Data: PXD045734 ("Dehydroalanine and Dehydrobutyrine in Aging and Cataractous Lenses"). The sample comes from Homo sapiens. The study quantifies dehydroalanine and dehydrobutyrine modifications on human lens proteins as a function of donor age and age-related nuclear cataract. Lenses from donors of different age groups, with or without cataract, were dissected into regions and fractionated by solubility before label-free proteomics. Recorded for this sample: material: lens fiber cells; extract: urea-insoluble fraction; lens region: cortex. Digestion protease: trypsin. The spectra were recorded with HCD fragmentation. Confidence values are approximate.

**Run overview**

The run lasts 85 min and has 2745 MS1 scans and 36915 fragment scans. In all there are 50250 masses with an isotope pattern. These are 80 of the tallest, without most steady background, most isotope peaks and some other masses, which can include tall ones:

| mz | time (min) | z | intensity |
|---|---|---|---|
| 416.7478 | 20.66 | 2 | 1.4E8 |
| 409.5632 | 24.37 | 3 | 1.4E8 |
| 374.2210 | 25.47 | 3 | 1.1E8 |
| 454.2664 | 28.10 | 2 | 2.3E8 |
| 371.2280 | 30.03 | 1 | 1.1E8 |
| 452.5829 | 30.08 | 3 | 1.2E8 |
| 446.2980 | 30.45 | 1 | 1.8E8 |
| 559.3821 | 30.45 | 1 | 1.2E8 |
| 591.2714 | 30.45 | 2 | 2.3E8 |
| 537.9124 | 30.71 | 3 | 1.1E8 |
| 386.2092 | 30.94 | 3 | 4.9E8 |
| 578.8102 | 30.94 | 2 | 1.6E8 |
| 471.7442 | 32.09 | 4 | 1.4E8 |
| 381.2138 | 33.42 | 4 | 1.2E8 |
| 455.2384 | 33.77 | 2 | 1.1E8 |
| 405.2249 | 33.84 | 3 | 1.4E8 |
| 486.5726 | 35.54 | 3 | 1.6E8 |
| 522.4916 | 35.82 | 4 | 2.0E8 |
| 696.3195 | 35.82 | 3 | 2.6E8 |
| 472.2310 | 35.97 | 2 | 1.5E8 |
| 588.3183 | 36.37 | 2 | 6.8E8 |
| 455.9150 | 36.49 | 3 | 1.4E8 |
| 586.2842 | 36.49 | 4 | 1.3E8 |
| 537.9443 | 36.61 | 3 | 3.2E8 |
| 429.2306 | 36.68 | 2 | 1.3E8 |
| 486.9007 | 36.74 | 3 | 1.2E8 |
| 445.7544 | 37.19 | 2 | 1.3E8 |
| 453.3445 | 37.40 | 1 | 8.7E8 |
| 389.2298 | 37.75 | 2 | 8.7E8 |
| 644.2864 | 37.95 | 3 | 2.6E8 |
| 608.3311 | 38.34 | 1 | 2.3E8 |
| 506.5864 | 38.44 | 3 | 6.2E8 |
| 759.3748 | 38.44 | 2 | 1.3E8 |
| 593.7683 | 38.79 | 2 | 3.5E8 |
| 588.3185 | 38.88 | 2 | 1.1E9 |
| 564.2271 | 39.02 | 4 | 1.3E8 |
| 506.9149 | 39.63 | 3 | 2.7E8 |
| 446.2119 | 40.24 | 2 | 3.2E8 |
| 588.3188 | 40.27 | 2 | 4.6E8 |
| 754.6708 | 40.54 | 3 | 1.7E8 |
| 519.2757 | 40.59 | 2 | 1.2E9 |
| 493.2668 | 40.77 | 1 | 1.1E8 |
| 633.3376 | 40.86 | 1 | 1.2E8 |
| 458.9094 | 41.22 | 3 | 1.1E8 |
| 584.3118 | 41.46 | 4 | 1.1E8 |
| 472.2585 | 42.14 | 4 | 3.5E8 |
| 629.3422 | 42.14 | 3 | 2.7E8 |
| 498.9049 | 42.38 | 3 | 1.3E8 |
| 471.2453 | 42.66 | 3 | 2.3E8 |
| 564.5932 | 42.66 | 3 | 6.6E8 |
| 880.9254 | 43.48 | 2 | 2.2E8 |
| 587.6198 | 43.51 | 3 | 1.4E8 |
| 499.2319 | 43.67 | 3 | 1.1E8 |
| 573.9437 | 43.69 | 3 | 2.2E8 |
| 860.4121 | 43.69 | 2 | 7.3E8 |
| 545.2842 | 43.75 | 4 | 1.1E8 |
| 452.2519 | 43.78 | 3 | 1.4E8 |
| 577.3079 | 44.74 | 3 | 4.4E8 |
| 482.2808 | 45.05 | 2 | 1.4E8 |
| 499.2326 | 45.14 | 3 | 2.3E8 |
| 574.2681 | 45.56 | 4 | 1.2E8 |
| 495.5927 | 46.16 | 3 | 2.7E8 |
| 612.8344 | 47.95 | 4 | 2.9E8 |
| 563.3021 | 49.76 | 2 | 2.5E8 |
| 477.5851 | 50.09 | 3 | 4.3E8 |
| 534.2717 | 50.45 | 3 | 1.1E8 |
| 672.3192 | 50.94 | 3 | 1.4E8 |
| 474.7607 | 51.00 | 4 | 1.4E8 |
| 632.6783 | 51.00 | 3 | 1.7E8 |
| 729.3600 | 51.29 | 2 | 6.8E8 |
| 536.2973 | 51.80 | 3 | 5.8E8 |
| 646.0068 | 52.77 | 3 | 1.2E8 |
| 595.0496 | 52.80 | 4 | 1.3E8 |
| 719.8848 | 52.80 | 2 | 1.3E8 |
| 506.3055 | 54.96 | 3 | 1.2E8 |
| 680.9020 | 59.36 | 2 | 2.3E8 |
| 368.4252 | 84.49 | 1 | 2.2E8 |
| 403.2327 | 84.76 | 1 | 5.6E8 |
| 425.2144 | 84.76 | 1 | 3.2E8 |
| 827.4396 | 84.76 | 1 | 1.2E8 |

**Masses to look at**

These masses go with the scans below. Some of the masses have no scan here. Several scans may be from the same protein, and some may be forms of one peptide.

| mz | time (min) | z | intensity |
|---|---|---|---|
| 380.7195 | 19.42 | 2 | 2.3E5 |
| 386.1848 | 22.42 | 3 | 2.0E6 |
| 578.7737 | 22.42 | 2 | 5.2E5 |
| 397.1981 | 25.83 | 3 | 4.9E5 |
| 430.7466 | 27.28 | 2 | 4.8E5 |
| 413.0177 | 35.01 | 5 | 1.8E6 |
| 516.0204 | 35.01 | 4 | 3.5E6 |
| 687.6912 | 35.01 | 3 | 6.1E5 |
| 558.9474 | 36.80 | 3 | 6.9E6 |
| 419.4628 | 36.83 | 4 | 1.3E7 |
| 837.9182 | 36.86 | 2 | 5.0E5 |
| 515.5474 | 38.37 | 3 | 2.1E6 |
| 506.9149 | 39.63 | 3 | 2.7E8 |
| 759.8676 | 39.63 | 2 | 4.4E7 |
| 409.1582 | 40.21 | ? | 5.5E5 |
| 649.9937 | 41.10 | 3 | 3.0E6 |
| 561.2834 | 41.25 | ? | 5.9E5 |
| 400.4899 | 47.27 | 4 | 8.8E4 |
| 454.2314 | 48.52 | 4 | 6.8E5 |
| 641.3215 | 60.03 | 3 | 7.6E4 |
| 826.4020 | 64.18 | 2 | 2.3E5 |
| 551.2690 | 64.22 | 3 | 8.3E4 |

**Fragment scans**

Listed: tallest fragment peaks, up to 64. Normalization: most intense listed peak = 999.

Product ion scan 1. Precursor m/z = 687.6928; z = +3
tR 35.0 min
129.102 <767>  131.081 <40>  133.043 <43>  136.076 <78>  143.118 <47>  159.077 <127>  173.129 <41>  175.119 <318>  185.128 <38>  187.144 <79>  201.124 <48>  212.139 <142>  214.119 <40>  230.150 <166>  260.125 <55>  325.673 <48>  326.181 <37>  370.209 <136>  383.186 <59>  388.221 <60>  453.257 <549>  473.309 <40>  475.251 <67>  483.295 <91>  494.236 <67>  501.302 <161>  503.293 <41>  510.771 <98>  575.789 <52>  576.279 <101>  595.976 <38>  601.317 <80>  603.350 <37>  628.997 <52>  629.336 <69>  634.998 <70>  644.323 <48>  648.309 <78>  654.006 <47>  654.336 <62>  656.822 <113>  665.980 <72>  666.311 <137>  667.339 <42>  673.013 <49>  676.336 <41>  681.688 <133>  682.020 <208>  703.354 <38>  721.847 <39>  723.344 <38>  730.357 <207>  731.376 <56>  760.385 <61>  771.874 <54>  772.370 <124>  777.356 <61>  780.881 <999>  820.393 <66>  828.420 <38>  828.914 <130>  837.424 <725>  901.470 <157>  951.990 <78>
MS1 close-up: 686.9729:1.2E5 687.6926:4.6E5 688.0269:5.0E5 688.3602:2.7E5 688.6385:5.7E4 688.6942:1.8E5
Top candidate: TGTKITFYEDKNFQGRR
Assignment confidence: 99%
Protein: Gamma-crystallin S (CRYGS, P22914)
Peaks accounted for: 780.881: y12++ | 453.257: y7++ | 175.119: y1 | 682.020: p-H2O+++ iso1 | 730.357: y11++ | 230.150: TK internal | 501.302: b5 | 901.470: y14++ | 212.139: TK-H2O internal | 370.209: b4-H2O | 681.688: p-H2O+++ | 159.077: b2 | 772.370: y12-NH3++ | 656.822: y10++ | 510.771: y8++ | 483.295: b5-H2O | 601.317: y14+++ | 648.309: y10-NH3++ | 951.990: y15++ | 136.076: imm Y | 634.998: y15+++ | 654.336: y16+++ iso1 | 760.385: y6-NH3 | 388.221: b4 | 260.125: b3 | 771.874: y12-H2O++ | 654.006: y16+++ | 131.081: a2 | 473.309: a5 | 721.847: y11-NH3++

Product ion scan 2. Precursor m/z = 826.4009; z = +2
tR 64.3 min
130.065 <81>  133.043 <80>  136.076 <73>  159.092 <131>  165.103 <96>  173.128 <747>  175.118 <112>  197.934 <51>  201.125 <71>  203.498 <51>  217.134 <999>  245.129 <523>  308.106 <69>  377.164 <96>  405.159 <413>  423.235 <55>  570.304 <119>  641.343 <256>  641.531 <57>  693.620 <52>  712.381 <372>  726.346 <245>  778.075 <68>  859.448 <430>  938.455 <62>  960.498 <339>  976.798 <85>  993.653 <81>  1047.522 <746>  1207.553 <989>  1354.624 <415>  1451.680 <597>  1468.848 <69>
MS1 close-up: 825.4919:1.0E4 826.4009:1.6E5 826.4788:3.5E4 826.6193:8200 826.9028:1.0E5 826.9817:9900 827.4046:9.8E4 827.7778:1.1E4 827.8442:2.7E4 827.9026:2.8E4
Top candidate: TVPFC[Carbamidomethyl]STFAAFFTR
Assignment confidence: 99%
Protein: Transketolase (TKT, P29401)
Peaks accounted for: 217.134: PF-CO internal | 1207.553: y10 | 173.128: a2 | 1047.522: y9 | 1451.680: y12 | 245.129: PF internal | 859.448: y7 | 1354.624: y11 | 405.159: PFC[Carbamidomethyl] internal | 712.381: y6 | 960.498: y8 | 641.343: y5 | 726.346: y12++ | 570.304: y4 | 175.118: y1 | 133.043: imm C(cam) | 201.125: b2 | 308.106: FC[Carbamidomethyl] internal | 423.235: y3

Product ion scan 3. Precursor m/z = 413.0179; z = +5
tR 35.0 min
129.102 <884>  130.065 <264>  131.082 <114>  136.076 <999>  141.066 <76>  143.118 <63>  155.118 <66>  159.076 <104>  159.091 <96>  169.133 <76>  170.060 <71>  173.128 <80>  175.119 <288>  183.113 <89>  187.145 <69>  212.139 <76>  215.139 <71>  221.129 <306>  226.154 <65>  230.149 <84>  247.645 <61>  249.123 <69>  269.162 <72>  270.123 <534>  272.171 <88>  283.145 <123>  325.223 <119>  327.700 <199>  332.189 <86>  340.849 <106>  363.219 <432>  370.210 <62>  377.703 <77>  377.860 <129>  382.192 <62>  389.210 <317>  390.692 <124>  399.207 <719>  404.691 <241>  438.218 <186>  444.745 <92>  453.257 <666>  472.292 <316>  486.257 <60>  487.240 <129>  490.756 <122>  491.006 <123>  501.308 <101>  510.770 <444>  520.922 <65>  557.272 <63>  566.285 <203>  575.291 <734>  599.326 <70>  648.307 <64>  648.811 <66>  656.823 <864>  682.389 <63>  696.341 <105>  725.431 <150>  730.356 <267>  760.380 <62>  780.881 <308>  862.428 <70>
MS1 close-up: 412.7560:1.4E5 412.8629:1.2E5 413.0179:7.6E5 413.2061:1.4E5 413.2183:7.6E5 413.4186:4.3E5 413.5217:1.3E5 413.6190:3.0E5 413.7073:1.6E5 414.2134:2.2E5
The same neutral mass as scan 1, in a different charge state and at about the same time. The peaks in common include that scan's b2, b5, y1, y7++, y8++, y10++, y11++ and y12++.
Top candidate: TGTKITFYEDKNFQGRR
Assignment confidence: 99%
Protein: Gamma-crystallin S (CRYGS, P22914)
Peaks accounted for: 136.076: imm Y | 656.823: y10++ | 575.291: y9++ | 453.257: y7++ | 510.770: y8++ | 389.210: y6++ | 780.881: y12++ | 221.129: TF-CO internal | 175.119: y1 | 730.356: y11++ | 566.285: y9-H2O++ | 438.218: y10+++ | 487.240: y11+++ | 131.082: a2 | 340.849: y8+++ | 159.076: b2 | 501.308: b5 | 444.745: y7-NH3++ | 332.189: y5++ | 230.149: TK internal | 141.066: b2-H2O | 212.139: TK-H2O internal | 215.139: IT internal | 249.123: TF internal | 187.145: IT-CO internal | 648.811: y10-NH3++ iso1 | 520.922: y12+++ | 648.307: y10-NH3++ | 370.210: b4-H2O | 760.380: y6-NH3

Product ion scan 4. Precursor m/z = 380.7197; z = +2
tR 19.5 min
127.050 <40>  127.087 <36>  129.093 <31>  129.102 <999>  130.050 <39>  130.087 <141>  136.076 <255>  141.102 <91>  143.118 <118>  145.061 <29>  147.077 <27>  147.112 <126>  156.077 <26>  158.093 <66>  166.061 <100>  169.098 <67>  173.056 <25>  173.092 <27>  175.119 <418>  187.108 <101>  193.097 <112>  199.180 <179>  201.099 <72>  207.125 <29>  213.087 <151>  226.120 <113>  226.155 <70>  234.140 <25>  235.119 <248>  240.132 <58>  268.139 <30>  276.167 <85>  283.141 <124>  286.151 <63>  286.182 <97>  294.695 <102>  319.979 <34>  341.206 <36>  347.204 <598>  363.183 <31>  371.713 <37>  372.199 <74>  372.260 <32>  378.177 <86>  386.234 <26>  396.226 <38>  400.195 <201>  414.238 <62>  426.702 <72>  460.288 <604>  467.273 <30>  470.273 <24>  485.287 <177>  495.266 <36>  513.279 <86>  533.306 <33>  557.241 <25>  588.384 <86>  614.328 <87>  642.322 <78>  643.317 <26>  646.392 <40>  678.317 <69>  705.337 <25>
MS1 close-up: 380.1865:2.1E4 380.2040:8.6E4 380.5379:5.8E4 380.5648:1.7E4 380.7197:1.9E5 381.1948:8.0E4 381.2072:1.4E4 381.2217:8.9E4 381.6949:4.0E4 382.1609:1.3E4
Top candidate: GDKIATR
Assignment confidence: 98%
Protein: Transketolase (TKT, P29401) (or a close relative)
Peaks accounted for: 460.288: y4 | 347.204: y3 | 175.119: y1 | 283.141: b3-H2O | 294.695: y5++ | 286.182: y5-NH3++ | 588.384: y5 | 276.167: y2 | 158.093: y1-NH3 | 414.238: b4 | 396.226: b4-H2O | 371.713: p-H2O++ | 145.061: a2 | 173.056: b2

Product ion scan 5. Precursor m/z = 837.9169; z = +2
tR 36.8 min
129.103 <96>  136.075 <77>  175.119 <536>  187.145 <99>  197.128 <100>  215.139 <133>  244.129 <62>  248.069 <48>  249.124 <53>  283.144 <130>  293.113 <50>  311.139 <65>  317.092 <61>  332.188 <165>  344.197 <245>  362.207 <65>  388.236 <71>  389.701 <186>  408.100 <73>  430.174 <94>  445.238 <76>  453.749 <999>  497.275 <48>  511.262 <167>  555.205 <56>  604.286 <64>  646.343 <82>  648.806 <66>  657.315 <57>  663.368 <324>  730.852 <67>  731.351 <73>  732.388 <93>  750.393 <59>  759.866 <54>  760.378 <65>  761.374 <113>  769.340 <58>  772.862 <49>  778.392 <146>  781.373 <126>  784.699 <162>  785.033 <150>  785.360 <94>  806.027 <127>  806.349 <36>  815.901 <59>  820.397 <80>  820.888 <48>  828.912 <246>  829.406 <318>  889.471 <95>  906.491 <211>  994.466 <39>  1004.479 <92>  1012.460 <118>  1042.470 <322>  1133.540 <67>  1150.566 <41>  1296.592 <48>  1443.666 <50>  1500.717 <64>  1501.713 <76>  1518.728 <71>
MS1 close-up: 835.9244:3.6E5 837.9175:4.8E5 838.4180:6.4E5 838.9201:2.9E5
Top candidate: ITFYEDKN[Deamidated]FQGRR
Assignment confidence: 99%
Protein: Gamma-crystallin S (CRYGS, P22914)
Peaks accounted for: 453.749: y7++ | 175.119: y1 | 663.368: y5 | 829.406: p-NH3++ | 828.912: p-H2O++ | 344.197: b3-H2O | 906.491: y7 | 389.701: y6++ | 511.262: y8++ | 778.392: y6 | 215.139: b2 | 283.144: FY-CO internal | 781.373: y12++ | 1012.460: b8 | 761.374: y6-NH3 | 197.128: b2-H2O | 187.145: a2 | 889.471: y7-NH3 | 646.343: y5-NH3 | 136.075: imm Y | 445.238: y7-NH3++ | 1501.713: b12 iso1 | 731.351: y11++ iso1 | 730.852: y11++ | 1133.540: y9-NH3 | 648.806: y10-NH3++ | 362.207: b3 | 311.139: FY internal | 1500.717: b12 | 244.129: DK internal | 769.340: b6 | 657.315: y10++ | 555.205: FYED internal | 249.124: TF internal | 293.113: YE internal | 1443.666: y11-NH3 | 772.862: y12-NH3++ | 1296.592: y10-NH3 | 1150.566: y9

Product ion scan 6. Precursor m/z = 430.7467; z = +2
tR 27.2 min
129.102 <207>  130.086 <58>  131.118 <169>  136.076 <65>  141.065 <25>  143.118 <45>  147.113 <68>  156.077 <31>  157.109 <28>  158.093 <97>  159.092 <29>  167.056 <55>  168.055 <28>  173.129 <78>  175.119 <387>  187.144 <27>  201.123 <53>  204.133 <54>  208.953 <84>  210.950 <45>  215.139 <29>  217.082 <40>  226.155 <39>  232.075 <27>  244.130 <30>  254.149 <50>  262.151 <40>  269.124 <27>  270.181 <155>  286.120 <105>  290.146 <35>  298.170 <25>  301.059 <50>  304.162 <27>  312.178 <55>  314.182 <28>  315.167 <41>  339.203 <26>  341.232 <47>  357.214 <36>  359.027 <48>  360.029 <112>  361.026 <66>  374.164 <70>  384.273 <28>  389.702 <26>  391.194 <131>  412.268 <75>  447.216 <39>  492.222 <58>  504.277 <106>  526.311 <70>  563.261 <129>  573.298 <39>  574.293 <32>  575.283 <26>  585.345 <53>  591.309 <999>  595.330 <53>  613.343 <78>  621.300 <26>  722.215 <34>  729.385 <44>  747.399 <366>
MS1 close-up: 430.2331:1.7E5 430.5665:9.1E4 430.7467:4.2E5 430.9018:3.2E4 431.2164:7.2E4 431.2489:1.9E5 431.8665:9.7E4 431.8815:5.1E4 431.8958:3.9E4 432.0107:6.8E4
Top candidate: unknown

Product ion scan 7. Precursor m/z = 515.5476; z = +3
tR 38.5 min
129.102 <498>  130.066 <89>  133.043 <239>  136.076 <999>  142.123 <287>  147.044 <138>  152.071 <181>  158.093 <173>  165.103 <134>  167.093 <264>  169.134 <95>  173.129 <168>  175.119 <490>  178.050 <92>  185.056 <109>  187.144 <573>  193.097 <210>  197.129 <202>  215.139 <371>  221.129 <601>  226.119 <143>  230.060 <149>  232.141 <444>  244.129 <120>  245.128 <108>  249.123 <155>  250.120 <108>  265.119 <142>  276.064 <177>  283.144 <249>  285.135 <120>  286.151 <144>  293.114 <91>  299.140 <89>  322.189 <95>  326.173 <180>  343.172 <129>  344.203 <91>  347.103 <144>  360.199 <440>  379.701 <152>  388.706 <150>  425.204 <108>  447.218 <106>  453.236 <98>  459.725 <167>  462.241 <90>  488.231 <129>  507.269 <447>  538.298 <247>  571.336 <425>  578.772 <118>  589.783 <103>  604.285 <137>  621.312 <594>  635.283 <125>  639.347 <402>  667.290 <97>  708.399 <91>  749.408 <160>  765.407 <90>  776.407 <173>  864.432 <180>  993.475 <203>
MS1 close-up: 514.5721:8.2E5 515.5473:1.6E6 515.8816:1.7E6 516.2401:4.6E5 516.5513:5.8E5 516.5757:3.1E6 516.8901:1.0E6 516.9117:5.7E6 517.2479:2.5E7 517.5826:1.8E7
Top candidate: C[Carbamidomethyl]DC[Carbamidomethyl]ADFHTYLSR
Assignment confidence: 99%
Protein: Gamma-crystallin S (CRYGS, P22914)
Peaks accounted for: 136.076: imm Y | 175.119: y1 | 639.347: y5 | 538.298: y4 | 133.043: a1 | 276.064: b2 | 776.407: y6 | 158.093: y1-NH3 | 379.701: y6-H2O++ | 388.706: y6++ | 347.103: DC[Carbamidomethyl]A internal | 635.283: y10++ | 245.128: y2-NH3 | 453.236: y7-H2O++ | 462.241: y7++

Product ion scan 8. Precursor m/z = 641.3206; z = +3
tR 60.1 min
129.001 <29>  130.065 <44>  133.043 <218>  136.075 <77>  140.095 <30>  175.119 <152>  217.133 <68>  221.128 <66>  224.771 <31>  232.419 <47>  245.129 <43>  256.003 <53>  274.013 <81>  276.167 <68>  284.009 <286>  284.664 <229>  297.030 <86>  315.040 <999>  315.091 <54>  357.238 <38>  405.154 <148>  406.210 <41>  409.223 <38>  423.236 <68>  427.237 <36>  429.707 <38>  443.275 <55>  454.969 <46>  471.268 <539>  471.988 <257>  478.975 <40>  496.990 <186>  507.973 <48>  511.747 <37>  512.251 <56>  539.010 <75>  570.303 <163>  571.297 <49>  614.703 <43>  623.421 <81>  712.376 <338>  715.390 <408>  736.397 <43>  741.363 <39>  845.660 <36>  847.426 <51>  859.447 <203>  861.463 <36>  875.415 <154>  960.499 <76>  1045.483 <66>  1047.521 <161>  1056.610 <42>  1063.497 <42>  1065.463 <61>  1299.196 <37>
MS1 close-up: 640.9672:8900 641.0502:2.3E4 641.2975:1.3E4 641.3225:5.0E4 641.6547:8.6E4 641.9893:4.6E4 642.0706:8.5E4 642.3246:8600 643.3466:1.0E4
Compared with scan 2, the neutral mass is about 270.15 Da heavier. The peaks in common include that scan's y1, y3, y4, y6, y7, y8 and y9. Moved by the same mass: scan 2's b2 to 471.268 (b4 here).
Top candidate: NRTVPFC[Carbamidomethyl]STFAAFFTR
Assignment confidence: 99%
Protein: Transketolase (TKT, P29401)
Peaks accounted for: 471.268: b4 | 715.390: b6 | 712.376: y6 | 284.664: b5++ | 133.043: imm C(cam) | 859.447: y7 | 570.303: y4 | 1047.521: y9 | 875.415: b7 | 175.119: y1 | 960.499: y8 | 276.167: y2 | 217.133: PF-CO internal | 423.236: y3 | 1045.483: b9-H2O | 443.275: a4 | 847.426: a7 | 245.129: PF internal | 1063.497: b9 | 406.210: y3-NH3

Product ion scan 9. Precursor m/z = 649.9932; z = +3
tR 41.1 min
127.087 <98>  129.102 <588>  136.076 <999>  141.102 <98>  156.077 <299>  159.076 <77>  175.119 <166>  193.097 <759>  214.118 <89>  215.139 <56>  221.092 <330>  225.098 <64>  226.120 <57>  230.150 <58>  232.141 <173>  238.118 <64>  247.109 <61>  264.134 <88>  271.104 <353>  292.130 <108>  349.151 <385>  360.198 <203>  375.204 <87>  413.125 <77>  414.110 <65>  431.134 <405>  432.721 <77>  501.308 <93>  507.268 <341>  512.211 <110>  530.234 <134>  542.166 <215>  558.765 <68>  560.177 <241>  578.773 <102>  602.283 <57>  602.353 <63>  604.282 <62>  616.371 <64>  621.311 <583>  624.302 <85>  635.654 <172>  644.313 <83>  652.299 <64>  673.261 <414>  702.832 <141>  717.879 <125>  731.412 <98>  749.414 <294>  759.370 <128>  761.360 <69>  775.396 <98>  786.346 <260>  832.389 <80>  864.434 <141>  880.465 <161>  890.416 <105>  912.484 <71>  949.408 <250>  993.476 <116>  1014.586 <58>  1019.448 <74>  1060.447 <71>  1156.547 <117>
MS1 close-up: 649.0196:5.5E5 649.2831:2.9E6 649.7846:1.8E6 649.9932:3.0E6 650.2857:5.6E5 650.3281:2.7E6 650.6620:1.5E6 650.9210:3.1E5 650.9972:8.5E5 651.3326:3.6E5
Top candidate: TGTK[Carbamyl]ITFYEDKNFQGR
Assignment confidence: 75%
Competing matches: [Carbamyl]-TGTKITFYEDKNFQGR [10%]
The fragments leave the site open.
Protein: Gamma-crystallin S (CRYGS, P22914)
Peaks accounted for (best match): 136.076: imm Y | 621.311: y5 | 507.268: y4 | 749.414: y6 | 360.198: y3 | 232.141: y2 | 175.119: y1 | 864.434: y7 | 702.832: y11++ | 759.370: y12++ | 1156.547: y9 | 993.476: y8 | 578.773: y9++ | 775.396: b7-NH3 | 375.204: y6++ | 644.313: p-NH3+++ | 159.076: b2 | 432.721: y7++ | 604.282: y5-NH3

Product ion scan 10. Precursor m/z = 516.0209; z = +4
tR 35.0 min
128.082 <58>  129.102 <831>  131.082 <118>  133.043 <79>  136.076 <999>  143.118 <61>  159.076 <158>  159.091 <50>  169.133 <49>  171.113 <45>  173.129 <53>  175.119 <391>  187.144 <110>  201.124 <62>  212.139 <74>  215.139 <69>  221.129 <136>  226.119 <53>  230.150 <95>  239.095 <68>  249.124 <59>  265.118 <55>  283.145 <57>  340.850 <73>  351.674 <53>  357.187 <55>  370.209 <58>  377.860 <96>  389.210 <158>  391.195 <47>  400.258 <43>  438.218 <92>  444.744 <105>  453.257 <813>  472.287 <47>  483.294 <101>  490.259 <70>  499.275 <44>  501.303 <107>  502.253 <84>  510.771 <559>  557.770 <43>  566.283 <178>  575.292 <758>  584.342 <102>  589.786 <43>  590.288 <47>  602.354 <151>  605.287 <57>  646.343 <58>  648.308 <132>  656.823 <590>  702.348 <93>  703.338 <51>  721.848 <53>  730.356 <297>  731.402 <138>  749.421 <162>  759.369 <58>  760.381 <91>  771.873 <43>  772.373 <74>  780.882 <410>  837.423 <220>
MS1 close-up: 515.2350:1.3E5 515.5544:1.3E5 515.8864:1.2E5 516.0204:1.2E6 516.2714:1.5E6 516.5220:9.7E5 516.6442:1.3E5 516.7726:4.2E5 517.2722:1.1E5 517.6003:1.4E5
Same neutral mass as scan 3, in a different charge state and at about the same time. The peaks in common include that scan's y7++, y8++, y8+++, y9++, y10++, y10+++, y11++ and y12++.
Top candidate: TGTKITFYEDKNFQGRR
Assignment confidence: 99%
Protein: Gamma-crystallin S (CRYGS, P22914)
Peaks accounted for: 136.076: imm Y | 453.257: y7++ | 575.292: y9++ | 656.823: y10++ | 510.771: y8++ | 780.882: y12++ | 175.119: y1 | 730.356: y11++ | 566.283: y9-H2O++ | 749.421: b7 | 159.076: b2 | 389.210: y6++ | 602.354: b6 | 731.402: b7-H2O | 221.129: TF-CO internal | 648.308: y10-NH3++ | 131.082: a2 | 187.144: IT-CO internal | 501.303: b5 | 444.744: y7-NH3++ | 584.342: b6-H2O | 483.294: b5-H2O | 230.150: TK internal | 438.218: y10+++ | 760.381: y6-NH3 | 502.253: y8-NH3++ | 212.139: TK-H2O internal | 772.373: y12-NH3++ | 340.850: y8+++ | 215.139: IT internal | 249.124: TF internal | 646.343: y5-NH3 | 370.209: b4-H2O | 721.848: y11-NH3++ | 499.275: y4-NH3 | 771.873: y12-H2O++ | 400.258: GTKI internal

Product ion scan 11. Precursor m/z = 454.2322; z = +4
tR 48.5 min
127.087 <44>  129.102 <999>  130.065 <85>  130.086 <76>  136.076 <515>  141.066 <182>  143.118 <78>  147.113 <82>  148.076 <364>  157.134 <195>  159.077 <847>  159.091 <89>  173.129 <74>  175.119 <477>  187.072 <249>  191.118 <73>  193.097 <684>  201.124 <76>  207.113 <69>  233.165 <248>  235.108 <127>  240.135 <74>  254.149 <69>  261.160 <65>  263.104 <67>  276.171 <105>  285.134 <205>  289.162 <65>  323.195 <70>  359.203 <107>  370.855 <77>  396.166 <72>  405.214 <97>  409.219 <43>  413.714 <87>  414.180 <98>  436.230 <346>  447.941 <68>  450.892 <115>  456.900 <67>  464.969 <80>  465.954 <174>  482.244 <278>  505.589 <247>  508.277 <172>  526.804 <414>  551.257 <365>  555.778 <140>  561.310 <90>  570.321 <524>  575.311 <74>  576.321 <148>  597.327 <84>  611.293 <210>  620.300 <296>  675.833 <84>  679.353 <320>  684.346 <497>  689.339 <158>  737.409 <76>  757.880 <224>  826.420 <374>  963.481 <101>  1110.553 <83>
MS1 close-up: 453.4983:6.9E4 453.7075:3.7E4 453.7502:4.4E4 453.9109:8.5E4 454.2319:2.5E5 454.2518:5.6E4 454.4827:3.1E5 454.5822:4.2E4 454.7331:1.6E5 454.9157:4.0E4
Top candidate: DAIFKQ[Deamidated]FHFKDFNR
Assignment confidence: 99%
Protein: Pterin-4-alpha-carbinolamine dehydratase (PCBD1, P61457)
Peaks accounted for: 159.077: a2 | 684.346: y10++ | 175.119: y1 | 826.420: y6 | 551.257: y4 | 436.230: y3 | 679.353: y5 | 620.300: y9++ | 482.244: y7++ | 187.072: b2 | 233.165: IF-CO internal | 505.589: y11+++ | 757.880: y11++ | 611.293: y9-H2O++ | 285.134: FH internal | 555.778: y8++ | 235.108: DF-CO internal | 276.171: FK internal | 963.481: y7 | 414.180: Q[Deamidated]FH internal | 405.214: FKQ[Deamidated] internal | 413.714: y6++ | 675.833: y10-NH3++ | 1110.553: y8 | 370.855: y8+++ | 263.104: DF internal | 289.162: y2 | 261.160: IF internal

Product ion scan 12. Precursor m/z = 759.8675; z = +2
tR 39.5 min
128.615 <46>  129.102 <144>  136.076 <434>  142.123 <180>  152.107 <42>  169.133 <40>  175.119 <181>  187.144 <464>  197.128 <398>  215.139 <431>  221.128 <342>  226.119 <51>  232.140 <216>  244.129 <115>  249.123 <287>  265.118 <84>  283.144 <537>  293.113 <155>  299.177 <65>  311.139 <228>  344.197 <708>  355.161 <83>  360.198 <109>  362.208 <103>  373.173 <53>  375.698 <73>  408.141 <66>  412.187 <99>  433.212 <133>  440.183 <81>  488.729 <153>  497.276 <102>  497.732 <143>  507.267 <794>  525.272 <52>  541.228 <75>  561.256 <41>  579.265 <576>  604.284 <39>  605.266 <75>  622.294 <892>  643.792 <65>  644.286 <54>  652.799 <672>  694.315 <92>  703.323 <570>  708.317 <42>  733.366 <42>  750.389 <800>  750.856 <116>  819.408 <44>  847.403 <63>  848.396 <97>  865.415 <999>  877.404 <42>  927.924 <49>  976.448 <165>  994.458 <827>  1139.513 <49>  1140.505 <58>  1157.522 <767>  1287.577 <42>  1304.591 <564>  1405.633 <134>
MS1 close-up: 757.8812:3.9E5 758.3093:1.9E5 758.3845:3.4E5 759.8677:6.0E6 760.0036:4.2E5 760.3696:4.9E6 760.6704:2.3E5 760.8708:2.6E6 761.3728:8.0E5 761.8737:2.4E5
Relative to scan 5, the neutral mass is about 156.10 Da lighter. Recurring here: scan 5's b2, b3 and y1. Moved by the same mass, divided by the ion's charge: that scan's y5 to 507.267 (y4 here), y6 to 622.294 (y5 here), y7 to 750.389 (y6 here), y7++ to 375.698 (y6++ here), y8++ to 433.212 (y7++ here).
Top candidate: ITFYEDKN[Deamidated]FQGR
Assignment confidence: 98%
Protein: Gamma-crystallin S (CRYGS, P22914)
Peaks accounted for: 865.415: y7 | 622.294: y5 | 994.458: y8 | 750.389: y6 | 507.267: y4 | 1157.522: y9 | 344.197: b3-H2O | 652.799: y10++ | 579.265: y9++ | 703.323: y11++ | 1304.591: y10 | 283.144: FY-CO internal | 187.144: a2 | 136.076: imm Y | 215.139: b2 | 197.128: b2-H2O | 221.128: TF-CO internal | 249.123: TF internal | 311.139: FY internal | 232.140: y2 | 175.119: y1 | 976.448: y8-H2O | 293.113: YE internal | 488.729: y8-H2O++ | 497.732: y8++ | 1405.633: y11 | 433.212: y7++ | 750.856: p-H2O++ | 244.129: DK internal | 360.198: y3 | 362.208: b3 | 497.276: a4 | 412.187: TFY internal | 848.396: y7-NH3 | 694.315: y11-H2O++ | 265.118: YE-CO internal | 355.161: EDK-H2O internal | 440.183: FYE internal | 605.266: y5-NH3 | 541.228: TFYE internal | 375.698: y6++ | 408.141: YED internal | 643.792: y10-H2O++ | 847.403: y7-H2O | 1140.505: y9-NH3 | 373.173: EDK internal | 525.272: b4 | 1139.513: y9-H2O | 733.366: y6-NH3

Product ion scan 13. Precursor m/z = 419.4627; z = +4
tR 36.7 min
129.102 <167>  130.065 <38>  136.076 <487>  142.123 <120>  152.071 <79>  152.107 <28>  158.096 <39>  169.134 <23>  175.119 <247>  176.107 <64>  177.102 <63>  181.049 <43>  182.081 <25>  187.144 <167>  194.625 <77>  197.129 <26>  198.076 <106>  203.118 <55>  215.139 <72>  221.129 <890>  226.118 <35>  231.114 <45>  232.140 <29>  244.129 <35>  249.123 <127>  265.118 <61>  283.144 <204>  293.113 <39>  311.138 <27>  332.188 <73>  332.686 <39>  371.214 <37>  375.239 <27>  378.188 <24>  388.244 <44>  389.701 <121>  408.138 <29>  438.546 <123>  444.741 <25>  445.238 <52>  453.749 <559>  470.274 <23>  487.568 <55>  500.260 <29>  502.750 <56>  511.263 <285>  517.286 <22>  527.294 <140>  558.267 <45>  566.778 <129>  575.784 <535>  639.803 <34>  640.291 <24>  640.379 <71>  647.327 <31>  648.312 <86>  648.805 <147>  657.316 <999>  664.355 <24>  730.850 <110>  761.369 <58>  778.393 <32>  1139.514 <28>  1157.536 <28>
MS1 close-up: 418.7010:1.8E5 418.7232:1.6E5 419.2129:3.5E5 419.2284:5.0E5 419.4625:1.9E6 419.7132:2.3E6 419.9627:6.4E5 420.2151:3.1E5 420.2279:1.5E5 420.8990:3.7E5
Same neutral mass as scan 5, at another charge and at about the same time. A modification may sit on another residue here, which would move the fragments between the two sites. Shared peaks include scan 5's b2, y1, y6, y6++, y7++, y8++, y10++ and y11++.
Top candidate: ITFYEDKNFQ[Deamidated]GRR
Assignment confidence: 99%
Protein: Gamma-crystallin S (CRYGS, P22914)
Peaks accounted for: 657.316: y10++ | 221.129: TF-CO internal | 453.749: y7++ | 575.784: y9++ | 136.076: imm Y | 511.263: y8++ | 175.119: y1 | 283.144: FY-CO internal | 187.144: a2 | 648.805: y10-NH3++ | 566.778: y9-H2O++ | 249.123: TF internal | 438.546: y10+++ | 389.701: y6++ | 730.850: y11++ | 648.312: y10-H2O++ | 194.625: y3++ | 215.139: b2 | 265.118: YE-CO internal | 761.369: y6-NH3 | 502.750: y8-NH3++ | 487.568: y11+++ | 445.238: y7-NH3++ | 231.114: TF-H2O internal | 388.244: y3 | 293.113: YE internal | 371.214: y3-NH3 | 244.129: DK internal | 778.393: y6 | 647.327: y5-NH3 | 500.260: y4-NH3 | 408.138: YED internal | 311.138: FY internal | 197.129: b2-H2O | 664.355: y5 | 517.286: y4

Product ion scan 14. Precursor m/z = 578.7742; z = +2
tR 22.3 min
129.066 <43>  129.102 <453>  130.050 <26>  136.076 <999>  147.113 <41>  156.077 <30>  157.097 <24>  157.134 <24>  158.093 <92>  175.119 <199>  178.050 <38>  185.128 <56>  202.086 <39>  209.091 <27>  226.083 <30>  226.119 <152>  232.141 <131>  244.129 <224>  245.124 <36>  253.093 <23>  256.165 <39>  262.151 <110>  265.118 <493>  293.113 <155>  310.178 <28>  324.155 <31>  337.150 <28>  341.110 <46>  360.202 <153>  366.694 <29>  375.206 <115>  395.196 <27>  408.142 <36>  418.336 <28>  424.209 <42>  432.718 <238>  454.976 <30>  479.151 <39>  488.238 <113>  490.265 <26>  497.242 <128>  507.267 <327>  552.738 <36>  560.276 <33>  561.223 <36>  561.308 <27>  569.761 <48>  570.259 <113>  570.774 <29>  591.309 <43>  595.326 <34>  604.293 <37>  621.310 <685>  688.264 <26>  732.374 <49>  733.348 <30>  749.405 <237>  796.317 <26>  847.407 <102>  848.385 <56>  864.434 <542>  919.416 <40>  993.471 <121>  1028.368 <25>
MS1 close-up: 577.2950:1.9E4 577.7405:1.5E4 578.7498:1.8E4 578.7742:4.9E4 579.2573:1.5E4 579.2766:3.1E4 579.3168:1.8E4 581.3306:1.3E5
Relative to scan 12, this peptide measures about 362.19 Da lighter. Shared peaks include scan 12's y1, y2, y3 and y4.
Top candidate: YEDKNFQGR
Assignment confidence: 99%
Protein: Gamma-crystallin S (CRYGS, P22914)
Peaks accounted for: 136.076: imm Y | 621.310: y5 | 864.434: y7 | 265.118: a2 | 507.267: y4 | 432.718: y7++ | 749.405: y6 | 244.129: DK internal | 175.119: y1 | 293.113: b2 | 360.202: y3 | 232.141: y2 | 497.242: y8++ | 993.471: y8 | 375.206: y6++ | 570.259: p-NH3++ | 488.238: y8-H2O++ | 847.407: y7-NH3 | 158.093: y1-NH3 | 732.374: y6-NH3 | 569.761: p-H2O++ | 424.209: y7-NH3++ | 408.142: b3 | 366.694: y6-NH3++

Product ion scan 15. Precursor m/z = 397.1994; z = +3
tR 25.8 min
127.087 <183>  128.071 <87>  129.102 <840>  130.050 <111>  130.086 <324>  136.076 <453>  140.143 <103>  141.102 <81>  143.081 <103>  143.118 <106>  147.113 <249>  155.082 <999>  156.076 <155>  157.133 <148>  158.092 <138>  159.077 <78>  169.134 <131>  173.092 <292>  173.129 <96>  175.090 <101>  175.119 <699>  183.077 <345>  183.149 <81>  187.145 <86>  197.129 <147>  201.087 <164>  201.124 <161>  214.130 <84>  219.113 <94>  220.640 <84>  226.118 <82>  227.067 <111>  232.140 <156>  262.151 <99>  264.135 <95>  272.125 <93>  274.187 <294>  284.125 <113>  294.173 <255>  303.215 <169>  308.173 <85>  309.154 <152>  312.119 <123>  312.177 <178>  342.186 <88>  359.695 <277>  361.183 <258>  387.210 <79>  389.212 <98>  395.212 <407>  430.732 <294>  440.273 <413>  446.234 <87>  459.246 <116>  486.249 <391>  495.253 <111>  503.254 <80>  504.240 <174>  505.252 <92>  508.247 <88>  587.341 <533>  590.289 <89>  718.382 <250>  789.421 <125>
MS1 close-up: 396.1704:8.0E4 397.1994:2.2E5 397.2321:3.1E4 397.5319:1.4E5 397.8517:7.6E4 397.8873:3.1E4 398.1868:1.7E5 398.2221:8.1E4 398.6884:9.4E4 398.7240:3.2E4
Top candidate: EAEAAMFHRK
Assignment confidence: 99%
Protein: a variant or close relative of Pyruvate kinase PKM (PKM, P14618)
Peaks accounted for: 129.102: y1-H2O | 587.341: y4 | 440.273: y3 | 395.212: y6++ | 486.249: y8-H2O++ | 183.077: b2-H2O | 130.086: y1-NH3 | 430.732: y7++ | 173.092: a2 | 359.695: y5++ | 294.173: y4++ | 718.382: y5 | 147.113: y1 | 303.215: y2 | 201.087: b2 | 789.421: y6 | 312.119: b3-H2O | 495.253: y8++ | 272.125: AEA internal | 220.640: y3++

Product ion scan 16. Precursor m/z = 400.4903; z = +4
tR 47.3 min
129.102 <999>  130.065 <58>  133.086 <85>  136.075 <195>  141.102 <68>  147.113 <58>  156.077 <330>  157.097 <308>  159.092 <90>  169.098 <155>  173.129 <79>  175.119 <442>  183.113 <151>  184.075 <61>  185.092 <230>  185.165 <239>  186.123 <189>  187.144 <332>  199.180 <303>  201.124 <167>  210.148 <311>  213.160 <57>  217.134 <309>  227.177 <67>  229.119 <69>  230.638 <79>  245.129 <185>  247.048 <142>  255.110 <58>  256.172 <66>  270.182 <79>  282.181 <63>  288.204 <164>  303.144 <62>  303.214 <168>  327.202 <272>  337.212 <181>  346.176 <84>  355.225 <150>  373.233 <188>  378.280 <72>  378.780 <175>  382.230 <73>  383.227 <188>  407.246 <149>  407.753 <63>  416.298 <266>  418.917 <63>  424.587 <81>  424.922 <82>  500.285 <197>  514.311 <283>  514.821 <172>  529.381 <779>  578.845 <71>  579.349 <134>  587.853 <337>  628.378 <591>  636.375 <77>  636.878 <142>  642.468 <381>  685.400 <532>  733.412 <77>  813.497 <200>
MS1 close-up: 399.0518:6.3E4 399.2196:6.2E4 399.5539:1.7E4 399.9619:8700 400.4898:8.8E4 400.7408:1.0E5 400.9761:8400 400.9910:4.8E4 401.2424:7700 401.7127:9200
Top candidate: VLDPFTIK[Carbamidomethyl]PLDRK
Assignment confidence: 55%
Competing matches: VLDPFTIKPLD[Carbamidomethyl]RK [20%]
The fragments leave the site open.
Protein: Transketolase (TKT, P29401), if the peptide is right
Peaks accounted for (best match): 129.102: y1-H2O | 628.378: y5 | 587.853: y9++ | 514.311: y8++ | 185.165: a2 | 813.497: y6 | 303.214: y2 | 407.246: y6++ | 424.922: y10+++ iso1 | 424.587: y10+++ | 636.375: y10++ | 578.845: y9-H2O++ | 147.113: y1 | 213.160: b2

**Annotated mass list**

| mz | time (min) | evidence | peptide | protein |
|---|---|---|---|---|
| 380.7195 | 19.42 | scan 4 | GDKIATR | TKT (or a close relative) |
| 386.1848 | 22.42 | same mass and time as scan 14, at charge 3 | YEDKNFQGR | CRYGS |
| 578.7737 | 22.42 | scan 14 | YEDKNFQGR | CRYGS |
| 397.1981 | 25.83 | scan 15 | EAEAAMFHRK | a variant or close relative of PKM |
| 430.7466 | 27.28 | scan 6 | unassigned | - |
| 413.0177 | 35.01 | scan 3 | TGTKITFYEDKNFQGRR | CRYGS |
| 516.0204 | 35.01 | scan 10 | TGTKITFYEDKNFQGRR | CRYGS |
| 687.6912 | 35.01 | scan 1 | TGTKITFYEDKNFQGRR | CRYGS |
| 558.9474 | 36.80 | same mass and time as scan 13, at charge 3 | ITFYEDKNFQ[Deamidated]GRR | CRYGS |
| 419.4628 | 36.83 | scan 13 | ITFYEDKNFQ[Deamidated]GRR | CRYGS |
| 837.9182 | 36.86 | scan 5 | ITFYEDKN[Deamidated]FQGRR | CRYGS |
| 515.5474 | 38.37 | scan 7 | C[Carbamidomethyl]DC[Carbamidomethyl]ADFHTYLSR | CRYGS |
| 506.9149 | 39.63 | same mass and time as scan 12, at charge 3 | ITFYEDKN[Deamidated]FQGR | CRYGS |
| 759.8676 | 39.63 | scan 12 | ITFYEDKN[Deamidated]FQGR | CRYGS |
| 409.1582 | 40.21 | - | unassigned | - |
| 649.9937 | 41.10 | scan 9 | TGTK[Carbamyl]ITFYEDKNFQGR (site uncertain) | CRYGS |
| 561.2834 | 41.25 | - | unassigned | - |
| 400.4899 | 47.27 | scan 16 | VLDPFTIK[Carbamidomethyl]PLDRK (uncertain) | TKT, if the peptide is right |
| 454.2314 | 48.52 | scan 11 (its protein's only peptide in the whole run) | DAIFKQ[Deamidated]FHFKDFNR | PCBD1 (rests on one peptide) |
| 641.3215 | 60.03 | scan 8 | NRTVPFC[Carbamidomethyl]STFAAFFTR | TKT |
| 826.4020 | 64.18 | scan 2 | TVPFC[Carbamidomethyl]STFAAFFTR | TKT |
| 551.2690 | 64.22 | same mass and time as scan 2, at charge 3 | TVPFC[Carbamidomethyl]STFAAFFTR | TKT |

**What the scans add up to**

- Scans 1, 3, 5, 7, 9, 10, 12, 13 and 14: 6 peptides of Gamma-crystallin S (CRYGS, P22914). These scans cover residues 4-20 and 25-36 of its 178 residues.
- Scans 2, 4 and 8: 3 peptides of Transketolase (TKT, P29401). These scans cover residues 312-318 and 380-395 of its 623 residues. 1 of the peptides could also come from a close relative. Scan 16 may belong here too.